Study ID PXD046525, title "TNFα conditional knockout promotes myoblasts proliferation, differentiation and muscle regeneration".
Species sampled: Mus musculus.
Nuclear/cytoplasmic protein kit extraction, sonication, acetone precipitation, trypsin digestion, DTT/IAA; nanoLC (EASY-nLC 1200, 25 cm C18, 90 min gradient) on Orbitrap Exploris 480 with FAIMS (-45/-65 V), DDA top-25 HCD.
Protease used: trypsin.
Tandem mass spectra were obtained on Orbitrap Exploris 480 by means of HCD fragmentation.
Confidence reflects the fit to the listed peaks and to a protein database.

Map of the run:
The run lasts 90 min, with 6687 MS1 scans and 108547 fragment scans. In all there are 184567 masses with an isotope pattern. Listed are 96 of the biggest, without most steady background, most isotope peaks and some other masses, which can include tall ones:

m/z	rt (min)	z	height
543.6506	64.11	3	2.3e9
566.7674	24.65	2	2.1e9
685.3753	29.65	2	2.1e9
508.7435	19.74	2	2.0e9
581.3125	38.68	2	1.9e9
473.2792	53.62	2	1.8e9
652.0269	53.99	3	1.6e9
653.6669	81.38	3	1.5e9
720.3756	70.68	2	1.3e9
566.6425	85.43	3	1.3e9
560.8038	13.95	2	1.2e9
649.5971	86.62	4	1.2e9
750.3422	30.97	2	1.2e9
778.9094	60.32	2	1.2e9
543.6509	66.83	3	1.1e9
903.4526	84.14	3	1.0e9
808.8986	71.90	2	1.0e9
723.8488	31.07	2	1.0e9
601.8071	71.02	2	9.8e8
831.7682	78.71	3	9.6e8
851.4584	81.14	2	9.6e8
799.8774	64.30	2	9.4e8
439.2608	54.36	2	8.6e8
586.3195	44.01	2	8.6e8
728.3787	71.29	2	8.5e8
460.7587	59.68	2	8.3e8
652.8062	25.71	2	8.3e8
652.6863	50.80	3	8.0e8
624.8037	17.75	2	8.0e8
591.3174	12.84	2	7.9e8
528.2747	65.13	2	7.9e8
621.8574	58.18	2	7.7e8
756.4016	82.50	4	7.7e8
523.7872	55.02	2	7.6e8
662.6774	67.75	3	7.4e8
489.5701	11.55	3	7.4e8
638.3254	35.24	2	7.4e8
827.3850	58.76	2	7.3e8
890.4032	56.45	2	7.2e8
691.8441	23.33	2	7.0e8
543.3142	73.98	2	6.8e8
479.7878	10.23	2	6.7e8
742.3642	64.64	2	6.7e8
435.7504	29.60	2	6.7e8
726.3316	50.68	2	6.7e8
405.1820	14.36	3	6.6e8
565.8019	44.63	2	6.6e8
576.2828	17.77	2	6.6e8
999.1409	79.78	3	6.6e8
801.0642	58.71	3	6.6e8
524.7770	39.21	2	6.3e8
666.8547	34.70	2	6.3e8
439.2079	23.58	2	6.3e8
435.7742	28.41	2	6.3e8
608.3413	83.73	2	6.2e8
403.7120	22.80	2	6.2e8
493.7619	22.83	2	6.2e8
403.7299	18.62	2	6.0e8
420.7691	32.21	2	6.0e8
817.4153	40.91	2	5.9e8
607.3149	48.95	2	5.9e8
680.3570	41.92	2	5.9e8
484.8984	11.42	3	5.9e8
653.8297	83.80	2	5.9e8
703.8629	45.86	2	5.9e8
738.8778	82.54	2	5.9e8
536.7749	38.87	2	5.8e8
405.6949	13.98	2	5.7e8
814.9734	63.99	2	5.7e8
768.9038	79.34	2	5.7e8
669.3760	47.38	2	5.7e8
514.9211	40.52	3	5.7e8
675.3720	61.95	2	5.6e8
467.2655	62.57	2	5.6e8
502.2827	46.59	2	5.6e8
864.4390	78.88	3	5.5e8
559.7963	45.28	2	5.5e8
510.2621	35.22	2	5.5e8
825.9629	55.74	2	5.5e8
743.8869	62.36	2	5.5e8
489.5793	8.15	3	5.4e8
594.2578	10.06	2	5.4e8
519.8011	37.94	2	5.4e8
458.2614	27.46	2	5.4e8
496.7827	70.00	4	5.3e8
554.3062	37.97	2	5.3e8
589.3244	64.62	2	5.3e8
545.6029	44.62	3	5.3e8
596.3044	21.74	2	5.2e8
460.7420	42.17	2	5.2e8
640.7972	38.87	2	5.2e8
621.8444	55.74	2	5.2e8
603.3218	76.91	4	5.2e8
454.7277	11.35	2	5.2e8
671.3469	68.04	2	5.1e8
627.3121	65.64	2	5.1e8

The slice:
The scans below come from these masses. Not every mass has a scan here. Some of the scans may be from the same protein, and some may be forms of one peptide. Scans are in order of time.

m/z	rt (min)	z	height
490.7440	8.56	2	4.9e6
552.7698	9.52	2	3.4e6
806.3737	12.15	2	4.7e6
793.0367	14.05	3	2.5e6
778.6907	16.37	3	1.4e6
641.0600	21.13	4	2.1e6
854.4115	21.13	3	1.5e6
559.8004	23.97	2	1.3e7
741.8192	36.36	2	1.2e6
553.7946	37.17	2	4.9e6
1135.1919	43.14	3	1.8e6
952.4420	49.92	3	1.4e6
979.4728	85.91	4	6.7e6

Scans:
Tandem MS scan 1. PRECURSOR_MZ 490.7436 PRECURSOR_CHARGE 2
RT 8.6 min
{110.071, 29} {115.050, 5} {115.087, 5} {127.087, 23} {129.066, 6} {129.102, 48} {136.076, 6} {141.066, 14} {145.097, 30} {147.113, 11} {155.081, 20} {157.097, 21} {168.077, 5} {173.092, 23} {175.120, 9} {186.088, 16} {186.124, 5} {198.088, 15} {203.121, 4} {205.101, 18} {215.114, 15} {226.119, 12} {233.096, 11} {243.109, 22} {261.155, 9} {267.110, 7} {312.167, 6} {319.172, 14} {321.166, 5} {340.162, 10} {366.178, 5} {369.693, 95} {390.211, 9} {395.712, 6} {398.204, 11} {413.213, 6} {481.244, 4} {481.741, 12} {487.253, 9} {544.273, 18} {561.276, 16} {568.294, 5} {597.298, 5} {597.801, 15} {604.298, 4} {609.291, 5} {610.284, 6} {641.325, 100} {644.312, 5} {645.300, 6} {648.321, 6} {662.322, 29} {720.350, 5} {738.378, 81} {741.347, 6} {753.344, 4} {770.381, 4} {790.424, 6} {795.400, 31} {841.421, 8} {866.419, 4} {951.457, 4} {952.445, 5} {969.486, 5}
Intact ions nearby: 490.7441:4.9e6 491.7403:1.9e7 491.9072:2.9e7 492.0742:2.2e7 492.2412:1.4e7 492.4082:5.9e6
Rank 1: GGAGPPGPEGGK
How sure: 0.99
From: Collagen alpha-1(III) chain (Col3a1, P08121)
Peak assignments:
m/z 641.33: y7
m/z 369.69: y8^2
m/z 738.38: y8
m/z 129.10: y1-H2O
m/z 795.40: y9
m/z 127.09: int. GP-CO
m/z 243.11: b4
m/z 155.08: int. GP
m/z 544.27: y6
m/z 186.09: b3
m/z 215.11: a4
m/z 226.12: int. AGP
m/z 481.74: precursor-H2O^2
m/z 398.20: y9^2
m/z 147.11: y1
m/z 340.16: b5
m/z 487.25: y5
m/z 261.16: y3
m/z 312.17: a5
m/z 129.07: int. GA
m/z 321.17: y7^2
m/z 115.05: b2
m/z 168.08: b3-H2O
m/z 186.12: y2-H2O

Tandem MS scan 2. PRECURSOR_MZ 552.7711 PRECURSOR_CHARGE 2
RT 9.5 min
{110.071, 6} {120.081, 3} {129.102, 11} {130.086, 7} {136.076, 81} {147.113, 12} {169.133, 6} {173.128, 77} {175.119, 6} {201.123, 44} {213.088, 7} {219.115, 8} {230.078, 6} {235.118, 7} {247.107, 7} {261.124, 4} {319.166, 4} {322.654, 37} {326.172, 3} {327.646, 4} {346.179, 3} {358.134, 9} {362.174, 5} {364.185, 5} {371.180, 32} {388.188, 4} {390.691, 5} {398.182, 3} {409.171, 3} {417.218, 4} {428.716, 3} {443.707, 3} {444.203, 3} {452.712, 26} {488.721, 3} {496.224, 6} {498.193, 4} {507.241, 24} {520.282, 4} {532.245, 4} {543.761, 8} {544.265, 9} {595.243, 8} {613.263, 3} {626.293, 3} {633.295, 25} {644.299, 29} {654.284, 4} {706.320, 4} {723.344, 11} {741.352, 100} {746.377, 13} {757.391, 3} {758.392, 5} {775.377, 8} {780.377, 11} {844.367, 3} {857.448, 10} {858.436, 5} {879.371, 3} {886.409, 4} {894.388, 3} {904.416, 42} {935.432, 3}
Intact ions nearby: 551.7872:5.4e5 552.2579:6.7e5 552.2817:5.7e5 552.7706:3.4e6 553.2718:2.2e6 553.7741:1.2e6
Rank 1: none found

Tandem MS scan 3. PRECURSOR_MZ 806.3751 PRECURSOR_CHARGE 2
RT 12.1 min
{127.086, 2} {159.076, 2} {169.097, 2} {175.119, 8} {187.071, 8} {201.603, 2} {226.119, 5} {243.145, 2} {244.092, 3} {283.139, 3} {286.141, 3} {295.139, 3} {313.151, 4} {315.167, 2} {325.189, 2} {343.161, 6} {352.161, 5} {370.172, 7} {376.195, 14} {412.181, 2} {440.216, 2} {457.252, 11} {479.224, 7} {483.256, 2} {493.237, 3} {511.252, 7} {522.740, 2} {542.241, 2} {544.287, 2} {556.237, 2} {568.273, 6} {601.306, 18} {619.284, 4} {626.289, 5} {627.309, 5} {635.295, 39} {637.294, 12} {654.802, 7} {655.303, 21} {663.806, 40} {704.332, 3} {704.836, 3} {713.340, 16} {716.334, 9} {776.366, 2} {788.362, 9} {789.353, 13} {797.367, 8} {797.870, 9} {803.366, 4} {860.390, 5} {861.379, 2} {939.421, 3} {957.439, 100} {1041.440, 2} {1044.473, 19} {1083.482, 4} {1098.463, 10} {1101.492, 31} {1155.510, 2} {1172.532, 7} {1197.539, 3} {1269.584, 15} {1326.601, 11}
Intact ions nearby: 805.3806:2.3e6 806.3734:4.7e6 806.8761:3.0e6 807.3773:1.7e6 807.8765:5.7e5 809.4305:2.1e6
Rank 1: GEVGPAGSPGSN[Deamidated]GSPGQR
How sure: 0.99
From: Collagen alpha-1(III) chain (Col3a1, P08121)
Peak assignments:
m/z 957.44: y10
m/z 663.81: y15^2
m/z 635.30: y14^2
m/z 1101.49: y12
m/z 655.30: b8
m/z 1044.47: y11
m/z 601.31: y6
m/z 713.34: y16^2
m/z 1269.58: y14
m/z 637.29: b8-H2O
m/z 1326.60: y15
m/z 457.25: y4
m/z 797.87: precursor-H2O^2 isotope
m/z 716.33: y7
m/z 187.07: b2
m/z 175.12: y1
m/z 797.37: precursor-H2O^2
m/z 654.80: y15-H2O^2
m/z 1172.53: y13
m/z 479.22: y10^2
m/z 511.25: b6
m/z 370.17: int. SPGQ
m/z 343.16: b4
m/z 568.27: b7
m/z 860.39: y9
m/z 626.29: y14-H2O^2
m/z 627.31: a8
m/z 226.12: int. GPA
m/z 313.15: int. PAGS
m/z 803.37: y8
m/z 1083.48: y12-H2O
m/z 704.84: y16-H2O^2 isotope
m/z 704.33: y16-H2O^2
m/z 286.14: b3
m/z 493.24: b6-H2O
m/z 283.14: int. PGQ
m/z 939.42: y10-H2O
m/z 544.29: y5
m/z 169.10: int. PA
m/z 483.26: a6
m/z 325.19: int. VGPA
m/z 522.74: y11^2
m/z 159.08: a2
m/z 440.22: b5
m/z 315.17: a4
m/z 542.24: y12-H2O^2

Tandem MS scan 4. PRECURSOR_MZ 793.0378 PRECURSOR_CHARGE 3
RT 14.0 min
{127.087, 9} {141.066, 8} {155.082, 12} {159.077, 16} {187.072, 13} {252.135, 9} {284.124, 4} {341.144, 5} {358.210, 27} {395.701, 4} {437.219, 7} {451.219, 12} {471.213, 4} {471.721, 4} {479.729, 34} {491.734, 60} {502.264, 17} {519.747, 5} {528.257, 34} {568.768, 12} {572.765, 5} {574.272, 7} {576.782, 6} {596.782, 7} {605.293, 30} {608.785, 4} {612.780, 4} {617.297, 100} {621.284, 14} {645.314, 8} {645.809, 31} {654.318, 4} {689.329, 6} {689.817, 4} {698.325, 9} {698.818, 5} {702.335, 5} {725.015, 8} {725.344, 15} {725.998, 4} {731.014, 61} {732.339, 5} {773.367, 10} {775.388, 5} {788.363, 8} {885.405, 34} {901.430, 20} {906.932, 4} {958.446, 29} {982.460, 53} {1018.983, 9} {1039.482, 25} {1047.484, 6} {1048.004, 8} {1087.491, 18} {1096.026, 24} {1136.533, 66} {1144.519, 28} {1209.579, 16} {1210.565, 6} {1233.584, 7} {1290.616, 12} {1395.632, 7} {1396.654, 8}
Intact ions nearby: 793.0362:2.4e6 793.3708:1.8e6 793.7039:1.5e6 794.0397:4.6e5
Rank 1: GEPGPQGHAGAQGPPGPPGNN[Deamidated]GSPGGK
How sure: 0.55
Other possibilities: GEPGPQGHAGAQGPPGPPGN[Deamidated]NGSPGGK - 0.40
From: Collagen alpha-1(III) chain (Col3a1, P08121)
Peak assignments, taking the likeliest candidate:
m/z 617.30: y7
m/z 1136.53: y13
m/z 731.01: y25^3
m/z 491.73: y11^2
m/z 982.46: y11
m/z 885.41: y10
m/z 645.81: y15^2
m/z 1144.52: b13
m/z 358.21: y4
m/z 1039.48: y12
m/z 1096.03: y25^2
m/z 1087.49: b12
m/z 502.26: y6
m/z 159.08: a2
m/z 621.28: b14^2
m/z 187.07: b2
m/z 568.77: y13^2
m/z 155.08: int. PG
m/z 1290.62: y15
m/z 127.09: int. PG-CO
m/z 698.33: b16^2
m/z 1018.98: y23^2
m/z 252.14: int. PGP
m/z 788.36: y9
m/z 1395.63: b16
m/z 1233.58: y14
m/z 574.27: int. PGPQGH
m/z 1047.48: y24^2
m/z 689.33: b16-H2O^2
m/z 572.77: b13^2
m/z 341.14: b4
m/z 471.21: b11-H2O^2
m/z 689.82: b16-NH3^2
m/z 608.79: y14-NH3^2
m/z 612.78: b14-NH3^2
m/z 284.12: b3

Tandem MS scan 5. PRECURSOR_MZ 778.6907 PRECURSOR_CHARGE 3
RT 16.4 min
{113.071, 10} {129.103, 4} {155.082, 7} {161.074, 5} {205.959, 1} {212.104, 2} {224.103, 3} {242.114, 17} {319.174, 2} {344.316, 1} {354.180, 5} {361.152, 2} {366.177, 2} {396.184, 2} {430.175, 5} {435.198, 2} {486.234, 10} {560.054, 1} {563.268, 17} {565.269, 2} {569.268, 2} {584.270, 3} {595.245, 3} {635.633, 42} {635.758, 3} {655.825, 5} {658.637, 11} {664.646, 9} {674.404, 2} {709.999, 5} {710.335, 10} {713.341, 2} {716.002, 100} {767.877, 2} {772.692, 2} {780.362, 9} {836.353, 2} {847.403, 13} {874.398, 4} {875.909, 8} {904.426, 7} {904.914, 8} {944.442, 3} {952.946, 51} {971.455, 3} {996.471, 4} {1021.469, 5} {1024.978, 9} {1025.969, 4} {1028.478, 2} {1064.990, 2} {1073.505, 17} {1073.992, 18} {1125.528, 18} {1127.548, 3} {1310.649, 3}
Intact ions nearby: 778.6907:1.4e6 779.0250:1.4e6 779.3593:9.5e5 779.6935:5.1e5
Rank 1: GMPGSPGGPGNDGKPGPPGSQGESGR
How sure: 0.99
From: Collagen alpha-1(III) chain (Col3a1, P08121)
Peak assignments:
m/z 716.00: y24^3
m/z 952.95: y21^2
m/z 1125.53: y12
m/z 1073.51: y24^2
m/z 242.11: int. PGS
m/z 563.27: y12^2
m/z 847.40: y18^2
m/z 486.23: y10^2
m/z 1024.98: y23^2
m/z 875.91: y19^2
m/z 904.43: y20^2
m/z 655.83: y14^2
m/z 161.07: a2
m/z 430.18: b5
m/z 996.47: y22^2
m/z 874.40: y9
m/z 1310.65: y14
m/z 224.10: int. PGS-H2O
m/z 944.44: y21-NH3^2
m/z 971.46: y10
m/z 1028.48: y11
m/z 569.27: int. PGNDGK
m/z 1064.99: y24-NH3^2
m/z 713.34: y15^2
m/z 366.18: int. PGGPG
m/z 772.69: precursor-H2O^3
m/z 212.10: int. PGG
m/z 319.17: y3

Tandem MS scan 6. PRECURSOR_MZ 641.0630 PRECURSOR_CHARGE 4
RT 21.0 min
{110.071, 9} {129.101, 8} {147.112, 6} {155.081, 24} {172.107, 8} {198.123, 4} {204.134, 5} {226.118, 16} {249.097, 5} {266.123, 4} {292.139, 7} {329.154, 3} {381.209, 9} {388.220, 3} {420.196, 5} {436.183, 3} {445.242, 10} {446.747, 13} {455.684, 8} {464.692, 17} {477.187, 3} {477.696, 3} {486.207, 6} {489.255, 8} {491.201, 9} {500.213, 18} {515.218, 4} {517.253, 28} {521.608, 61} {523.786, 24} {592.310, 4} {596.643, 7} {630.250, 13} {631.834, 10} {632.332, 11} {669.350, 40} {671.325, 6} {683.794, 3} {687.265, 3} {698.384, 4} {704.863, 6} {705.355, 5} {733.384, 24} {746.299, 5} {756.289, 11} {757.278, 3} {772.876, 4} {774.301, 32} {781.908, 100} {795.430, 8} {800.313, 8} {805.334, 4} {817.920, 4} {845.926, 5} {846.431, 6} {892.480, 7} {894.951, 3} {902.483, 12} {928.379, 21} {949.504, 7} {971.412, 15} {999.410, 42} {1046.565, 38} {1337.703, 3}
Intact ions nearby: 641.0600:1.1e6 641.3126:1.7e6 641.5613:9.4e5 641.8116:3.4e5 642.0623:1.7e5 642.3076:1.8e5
Rank 1: GDRGEN[Deamidated]GSPGAPGAPGHPGPPGPVGPSGK
How sure: 0.99
From: Collagen alpha-1(III) chain (Col3a1, P08121)
Peak assignments:
m/z 781.91: y18^2
m/z 521.61: y18^3
m/z 999.41: b11
m/z 669.35: y15^2
m/z 1046.57: y12
m/z 774.30: b8
m/z 517.25: int. PGAPGH
m/z 155.08: int. PG
m/z 733.38: y17^2
m/z 523.79: y12^2
m/z 928.38: b10
m/z 500.21: b11^2
m/z 464.69: b10^2
m/z 226.12: int. PGA
m/z 971.41: a11
m/z 630.25: b6
m/z 446.75: y10^2
m/z 756.29: b8-H2O
m/z 445.24: y5
m/z 110.07: H immonium
m/z 491.20: b11-H2O^2
m/z 795.43: y9
m/z 129.10: y1-H2O
m/z 489.26: y17^3
m/z 455.68: b10-H2O^2
m/z 292.14: int. PGH
m/z 892.48: y10
m/z 949.50: y11
m/z 596.64: y21^3
m/z 704.86: y16^2
m/z 846.43: y20^2 isotope
m/z 147.11: y1
m/z 845.93: y20^2
m/z 204.13: y2
m/z 592.31: y13^2
m/z 698.38: y8
m/z 515.22: b5
m/z 1337.70: y15
m/z 388.22: y4
m/z 687.27: b7
m/z 757.28: b8-NH3
m/z 436.18: b9^2
m/z 329.15: b3

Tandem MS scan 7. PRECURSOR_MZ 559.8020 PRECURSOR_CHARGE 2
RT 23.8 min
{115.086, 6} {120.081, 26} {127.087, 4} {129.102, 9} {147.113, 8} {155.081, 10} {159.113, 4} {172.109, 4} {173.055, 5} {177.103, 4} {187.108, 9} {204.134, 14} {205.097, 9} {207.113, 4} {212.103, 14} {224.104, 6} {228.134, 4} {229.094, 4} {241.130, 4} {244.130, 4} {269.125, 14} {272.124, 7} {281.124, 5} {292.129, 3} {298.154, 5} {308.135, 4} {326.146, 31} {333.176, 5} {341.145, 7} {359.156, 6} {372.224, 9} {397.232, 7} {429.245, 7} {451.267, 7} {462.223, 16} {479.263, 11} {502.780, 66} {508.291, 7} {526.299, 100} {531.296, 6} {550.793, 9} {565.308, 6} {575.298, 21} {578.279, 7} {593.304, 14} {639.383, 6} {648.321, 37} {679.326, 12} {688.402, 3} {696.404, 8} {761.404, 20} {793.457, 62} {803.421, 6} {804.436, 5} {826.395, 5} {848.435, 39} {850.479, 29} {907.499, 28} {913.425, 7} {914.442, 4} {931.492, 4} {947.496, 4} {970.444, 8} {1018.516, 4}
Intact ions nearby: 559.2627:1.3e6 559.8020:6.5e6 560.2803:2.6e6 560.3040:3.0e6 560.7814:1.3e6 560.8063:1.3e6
Rank 1: GGPGGPGLPGPAGK
How sure: 0.99
From: Collagen alpha-1(III) chain (Col3a1, P08121)
Peak assignments:
m/z 526.30: y6
m/z 502.78: y12^2
m/z 793.46: y9
m/z 326.15: b5
m/z 850.48: y10
m/z 907.50: y11
m/z 575.30: b8-H2O
m/z 204.13: y2
m/z 593.30: b8
m/z 212.10: b3
m/z 269.13: b4
m/z 479.26: int. PGGPGL
m/z 155.08: int. GP
m/z 550.79: precursor-H2O^2
m/z 372.22: y4
m/z 129.10: y1-H2O
m/z 187.11: y2-NH3
m/z 147.11: y1
m/z 696.40: y8
m/z 429.25: y5
m/z 397.23: y9^2
m/z 565.31: a8
m/z 531.30: y13^2
m/z 639.38: y7
m/z 241.13: a4
m/z 127.09: int. GP-CO
m/z 308.14: b5-H2O
Further peaks fit a co-eluting peptide: FGSFTSASADK [z=2] - b2 205.10, b3 292.13, y3 333.18, y6 578.28, y7 679.33, y8 826.40, y9 913.43, y10 970.44

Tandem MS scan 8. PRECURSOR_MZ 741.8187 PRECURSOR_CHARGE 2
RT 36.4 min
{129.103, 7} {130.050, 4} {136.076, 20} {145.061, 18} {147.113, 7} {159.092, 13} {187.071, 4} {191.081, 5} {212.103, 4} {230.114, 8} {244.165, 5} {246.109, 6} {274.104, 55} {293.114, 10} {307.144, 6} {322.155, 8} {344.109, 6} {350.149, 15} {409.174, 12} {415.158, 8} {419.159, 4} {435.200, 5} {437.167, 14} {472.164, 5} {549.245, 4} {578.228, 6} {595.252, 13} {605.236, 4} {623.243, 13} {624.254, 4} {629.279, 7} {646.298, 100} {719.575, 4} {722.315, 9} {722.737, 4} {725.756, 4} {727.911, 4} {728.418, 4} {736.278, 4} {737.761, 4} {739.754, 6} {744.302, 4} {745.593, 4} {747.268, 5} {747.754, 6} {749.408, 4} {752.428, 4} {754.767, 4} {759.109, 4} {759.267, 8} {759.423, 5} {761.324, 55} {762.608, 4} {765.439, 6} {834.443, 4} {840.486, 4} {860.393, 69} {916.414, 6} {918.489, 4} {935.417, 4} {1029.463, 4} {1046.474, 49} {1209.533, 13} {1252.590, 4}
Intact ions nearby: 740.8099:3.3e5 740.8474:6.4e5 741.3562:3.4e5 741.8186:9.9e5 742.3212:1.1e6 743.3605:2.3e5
Rank 1: SGEYWVDPNQGCK
How sure: 0.99
From: Collagen alpha-1(III) chain (Col3a1, P08121)
Peak assignments:
m/z 646.30: y6
m/z 860.39: y8
m/z 761.32: y7
m/z 274.10: b3
m/z 1046.47: y9
m/z 136.08: Y immonium
m/z 145.06: b2
m/z 350.15: int. YW
m/z 437.17: b4
m/z 1209.53: y10
m/z 159.09: W immonium
m/z 623.24: b5
m/z 595.25: a5
m/z 409.17: a4
m/z 293.11: int. EY
m/z 722.32: b6
m/z 322.16: int. YW-CO
m/z 147.11: y1
m/z 129.10: y1-H2O
m/z 307.14: y3
m/z 246.11: a3
m/z 435.20: y4
m/z 549.25: y5
m/z 605.24: b5-H2O
m/z 187.07: int. GE
m/z 212.10: int. PN
m/z 744.30: y7-NH3
m/z 419.16: b4-H2O

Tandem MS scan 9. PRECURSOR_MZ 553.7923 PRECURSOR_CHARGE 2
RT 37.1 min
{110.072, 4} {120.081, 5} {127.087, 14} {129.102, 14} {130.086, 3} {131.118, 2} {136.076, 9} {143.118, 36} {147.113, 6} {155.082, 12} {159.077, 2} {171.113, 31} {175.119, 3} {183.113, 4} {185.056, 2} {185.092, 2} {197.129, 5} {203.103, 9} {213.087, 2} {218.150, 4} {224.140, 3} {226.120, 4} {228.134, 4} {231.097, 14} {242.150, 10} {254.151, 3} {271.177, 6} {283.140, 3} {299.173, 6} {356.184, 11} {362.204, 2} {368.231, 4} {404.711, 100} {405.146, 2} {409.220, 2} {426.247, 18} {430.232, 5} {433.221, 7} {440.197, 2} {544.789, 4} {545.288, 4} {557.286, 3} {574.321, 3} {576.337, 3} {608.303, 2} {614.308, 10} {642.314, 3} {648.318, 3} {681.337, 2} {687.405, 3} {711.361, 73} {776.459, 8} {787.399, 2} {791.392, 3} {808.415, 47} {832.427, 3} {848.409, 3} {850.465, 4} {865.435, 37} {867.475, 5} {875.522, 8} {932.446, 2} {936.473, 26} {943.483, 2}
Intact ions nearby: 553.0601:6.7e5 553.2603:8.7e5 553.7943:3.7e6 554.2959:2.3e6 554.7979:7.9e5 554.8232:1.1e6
Rank 1: GLAGPPGMPGPR
How sure: 0.99
From: Collagen alpha-1(III) chain (Col3a1, P08121)
Peak assignments:
m/z 404.71: y8^2
m/z 711.36: y7
m/z 808.42: y8
m/z 865.44: y9
m/z 143.12: a2
m/z 171.11: b2
m/z 936.47: y10
m/z 426.25: y4
m/z 127.09: int. GP-CO
m/z 155.08: int. GP
m/z 356.18: y7^2
m/z 242.15: b3
m/z 614.31: y6
m/z 433.22: y9^2
m/z 271.18: a4
m/z 299.17: b4
m/z 545.29: precursor-H2O^2 isotope
m/z 226.12: int. AGP
m/z 544.79: precursor-H2O^2
m/z 175.12: y1
m/z 791.39: y8-NH3
m/z 557.29: y5
m/z 224.14: b3-H2O
m/z 848.41: y9-NH3
m/z 440.20: int. PGMPG
m/z 409.22: y4-NH3
m/z 681.34: b8

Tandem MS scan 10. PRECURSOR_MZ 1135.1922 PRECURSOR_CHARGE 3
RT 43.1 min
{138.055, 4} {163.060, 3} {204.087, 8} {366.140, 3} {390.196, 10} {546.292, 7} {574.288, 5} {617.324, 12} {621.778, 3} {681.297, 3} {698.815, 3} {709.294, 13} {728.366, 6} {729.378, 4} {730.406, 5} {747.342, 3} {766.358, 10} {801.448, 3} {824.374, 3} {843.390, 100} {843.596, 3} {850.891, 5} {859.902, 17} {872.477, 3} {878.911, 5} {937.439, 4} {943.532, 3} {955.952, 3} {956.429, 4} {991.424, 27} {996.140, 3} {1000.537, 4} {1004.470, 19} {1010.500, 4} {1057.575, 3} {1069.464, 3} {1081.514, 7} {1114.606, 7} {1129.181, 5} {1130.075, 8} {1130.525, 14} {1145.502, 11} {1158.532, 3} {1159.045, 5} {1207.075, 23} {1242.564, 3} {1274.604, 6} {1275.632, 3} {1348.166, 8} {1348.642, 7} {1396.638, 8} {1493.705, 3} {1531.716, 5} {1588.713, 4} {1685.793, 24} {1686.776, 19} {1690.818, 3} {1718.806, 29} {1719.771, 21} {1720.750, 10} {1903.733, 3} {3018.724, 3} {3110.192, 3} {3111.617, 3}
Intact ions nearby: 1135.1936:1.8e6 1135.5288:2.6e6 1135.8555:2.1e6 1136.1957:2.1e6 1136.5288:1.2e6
Rank 1: GSEGSPGHPGQPGPPGPPGAPGPC[Carbamidomethyl]C[Carbamidomethyl]GGGAAAIAGVGGEK
How sure: 0.99
From: Collagen alpha-1(III) chain (Col3a1, P08121)
Peak assignments:
m/z 843.39: y19^2
m/z 1718.81: b20
m/z 991.42: b11
m/z 1685.79: y19
m/z 1207.08: y28^2
m/z 1004.47: y23^2
m/z 859.90: b20^2
m/z 709.29: b8
m/z 617.32: y7
m/z 1145.50: b13
m/z 766.36: y17^2
m/z 390.20: y4
m/z 1348.17: y31^2
m/z 1396.64: b16
m/z 1114.61: y14
m/z 546.29: y6
m/z 1081.51: y25^2
m/z 1274.60: y15
m/z 730.41: y8
m/z 878.91: y20^2
m/z 1531.72: y17
m/z 850.89: b20-H2O^2
m/z 1129.18: precursor-H2O^3
m/z 1588.71: y18
m/z 1000.54: y12
m/z 621.78: b14^2
m/z 801.45: y9
m/z 681.30: a8
m/z 1493.71: b17
m/z 1158.53: y27^2
m/z 1242.56: b14
m/z 872.48: y10
m/z 955.95: y22^2
m/z 698.82: b16^2
m/z 1057.58: y13
m/z 747.34: b17^2
m/z 824.37: b19^2
m/z 943.53: y11

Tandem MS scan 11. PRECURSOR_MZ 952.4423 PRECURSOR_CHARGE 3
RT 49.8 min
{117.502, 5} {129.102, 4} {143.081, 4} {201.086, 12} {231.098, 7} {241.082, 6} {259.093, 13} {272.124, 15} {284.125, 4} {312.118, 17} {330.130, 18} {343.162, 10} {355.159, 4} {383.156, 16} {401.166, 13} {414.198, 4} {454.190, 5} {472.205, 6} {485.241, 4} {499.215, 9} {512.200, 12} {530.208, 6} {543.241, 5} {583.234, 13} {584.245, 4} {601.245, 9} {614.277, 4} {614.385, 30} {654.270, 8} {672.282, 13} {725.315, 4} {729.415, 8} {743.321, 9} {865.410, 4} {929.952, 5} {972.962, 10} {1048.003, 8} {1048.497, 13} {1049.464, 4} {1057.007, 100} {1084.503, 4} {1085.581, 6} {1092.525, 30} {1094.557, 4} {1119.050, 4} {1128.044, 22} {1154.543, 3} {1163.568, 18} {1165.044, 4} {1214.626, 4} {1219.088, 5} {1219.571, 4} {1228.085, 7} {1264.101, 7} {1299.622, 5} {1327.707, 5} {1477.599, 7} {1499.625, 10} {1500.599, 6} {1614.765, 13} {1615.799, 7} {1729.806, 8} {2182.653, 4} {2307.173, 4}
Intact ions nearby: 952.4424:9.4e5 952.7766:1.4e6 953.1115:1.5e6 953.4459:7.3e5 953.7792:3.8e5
Rank 1: EEAAEAAAPASQN[Deamidated]GDDLENLEDPEKLK
How sure: 0.98
From: C->U-editing enzyme APOBEC-2 (Apobec2, Q9WV35)
Peak assignments:
m/z 1057.01: y19^2
m/z 614.39: y5
m/z 1092.53: y20^2
m/z 1128.04: y21^2
m/z 1163.57: y22^2
m/z 330.13: b3
m/z 312.12: b3-H2O
m/z 383.16: b4-H2O
m/z 272.12: int. EAA
m/z 672.28: b7
m/z 583.23: b6-H2O
m/z 259.09: b2
m/z 1048.50: y19-NH3^2
m/z 401.17: b4
m/z 1614.77: y14
m/z 201.09: int. EA
m/z 512.20: b5-H2O
m/z 343.16: int. AAEA
m/z 972.96: y17^2
m/z 743.32: b8
m/z 499.22: int. PASQN[Deamidated]
m/z 601.25: b6
m/z 1729.81: y15
m/z 1048.00: y19-H2O^2
m/z 654.27: b7-H2O
m/z 729.42: y6
m/z 231.10: a2
m/z 1228.09: y23^2
m/z 472.21: int. DLEN
m/z 530.21: b5
m/z 1085.58: y9
m/z 241.08: b2-H2O
m/z 1327.71: y11
m/z 1219.09: y23-H2O^2
m/z 143.08: int. AA
m/z 725.32: b8-H2O
m/z 1219.57: y23-NH3^2
m/z 865.41: y15^2
m/z 129.10: y1-H2O
m/z 1119.05: y21-H2O^2
m/z 1214.63: y10
m/z 1154.54: y22-H2O^2

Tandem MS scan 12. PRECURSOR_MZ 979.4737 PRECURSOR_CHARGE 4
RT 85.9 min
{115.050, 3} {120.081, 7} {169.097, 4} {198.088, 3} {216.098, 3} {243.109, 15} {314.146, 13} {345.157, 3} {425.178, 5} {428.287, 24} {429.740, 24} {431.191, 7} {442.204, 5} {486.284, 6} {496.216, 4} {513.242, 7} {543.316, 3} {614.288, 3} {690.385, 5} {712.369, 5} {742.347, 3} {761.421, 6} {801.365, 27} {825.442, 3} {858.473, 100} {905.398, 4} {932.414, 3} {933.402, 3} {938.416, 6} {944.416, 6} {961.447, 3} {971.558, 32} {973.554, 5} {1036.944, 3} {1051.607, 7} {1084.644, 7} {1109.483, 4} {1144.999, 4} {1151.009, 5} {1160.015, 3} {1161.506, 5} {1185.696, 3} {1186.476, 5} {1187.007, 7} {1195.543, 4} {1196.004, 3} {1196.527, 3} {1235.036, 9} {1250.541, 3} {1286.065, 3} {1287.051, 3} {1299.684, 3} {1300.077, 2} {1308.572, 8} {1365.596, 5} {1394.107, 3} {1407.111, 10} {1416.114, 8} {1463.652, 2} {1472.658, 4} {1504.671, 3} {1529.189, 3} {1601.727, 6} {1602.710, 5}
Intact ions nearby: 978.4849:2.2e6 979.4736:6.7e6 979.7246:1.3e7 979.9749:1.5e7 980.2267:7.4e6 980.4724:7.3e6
Rank 1: GGQAQATQGYLEDEHAGAHAEEAFFNTILPAFDPALK
How sure: 0.99
From: C->U-editing enzyme APOBEC-2 (Apobec2, Q9WV35)
Peak assignments:
m/z 858.47: y8
m/z 971.56: y9
m/z 428.29: y4
m/z 429.74: y8^2
m/z 243.11: b3
m/z 314.15: b4
m/z 1407.11: b27-H2O^2
m/z 1235.04: b24^2
m/z 1416.11: b27^2
m/z 1308.57: b25^2
m/z 120.08: F immonium
m/z 1084.64: y10
m/z 513.24: b6
m/z 431.19: int. PAFD
m/z 761.42: y7
m/z 944.42: b27^3
m/z 486.28: y9^2
m/z 442.20: b5
m/z 1161.51: b23^2
m/z 690.39: y6
m/z 425.18: b5-NH3
m/z 1365.60: b26^2
m/z 1472.66: b28^2
m/z 1195.54: b34^3
m/z 496.22: b6-NH3
m/z 169.10: int. PA
m/z 115.05: b2
m/z 1529.19: b29^2
m/z 1185.70: y11
m/z 742.35: b8
m/z 198.09: int. NT-H2O
m/z 543.32: y5
m/z 614.29: b7
m/z 216.10: int. NT
m/z 1463.65: b28-H2O^2

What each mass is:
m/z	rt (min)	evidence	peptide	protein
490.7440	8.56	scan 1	GGAGPPGPEGGK	Col3a1
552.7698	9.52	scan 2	unlabelled	-
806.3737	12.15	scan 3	GEVGPAGSPGSN[Deamidated]GSPGQR	Col3a1
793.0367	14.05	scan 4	GEPGPQGHAGAQGPPGPPGNN[Deamidated]GSPGGK (site uncertain)	Col3a1
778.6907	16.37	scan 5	GMPGSPGGPGNDGKPGPPGSQGESGR	Col3a1
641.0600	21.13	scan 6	GDRGEN[Deamidated]GSPGAPGAPGHPGPPGPVGPSGK	Col3a1
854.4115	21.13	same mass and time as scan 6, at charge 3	GDRGEN[Deamidated]GSPGAPGAPGHPGPPGPVGPSGK	Col3a1
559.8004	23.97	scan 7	GGPGGPGLPGPAGK	Col3a1
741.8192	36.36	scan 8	SGEYWVDPNQGCK	Col3a1
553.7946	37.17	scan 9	GLAGPPGMPGPR	Col3a1
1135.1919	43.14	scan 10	GSEGSPGHPGQPGPPGPPGAPGPC[Carbamidomethyl]C[Carbamidomethyl]GGGAAAIAGVGGEK	Col3a1
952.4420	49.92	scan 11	EEAAEAAAPASQN[Deamidated]GDDLENLEDPEKLK	Apobec2
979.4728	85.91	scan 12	GGQAQATQGYLEDEHAGAHAEEAFFNTILPAFDPALK	Apobec2

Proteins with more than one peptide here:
- Scans 1, 3, 4, 5, 6, 7, 8, 9 and 10: 9 peptides of Collagen alpha-1(III) chain (Col3a1, P08121). These scans cover residues 350-394, 536-561, 596-609, 695-706, 956-967, 1031-1059, 1172-1210 and 1272-1284 of its 1464 residues.
- Scans 11 and 12: 2 peptides of C->U-editing enzyme APOBEC-2 (Apobec2, Q9WV35). These scans cover residues 5-31 and 80-116 of its 224 residues.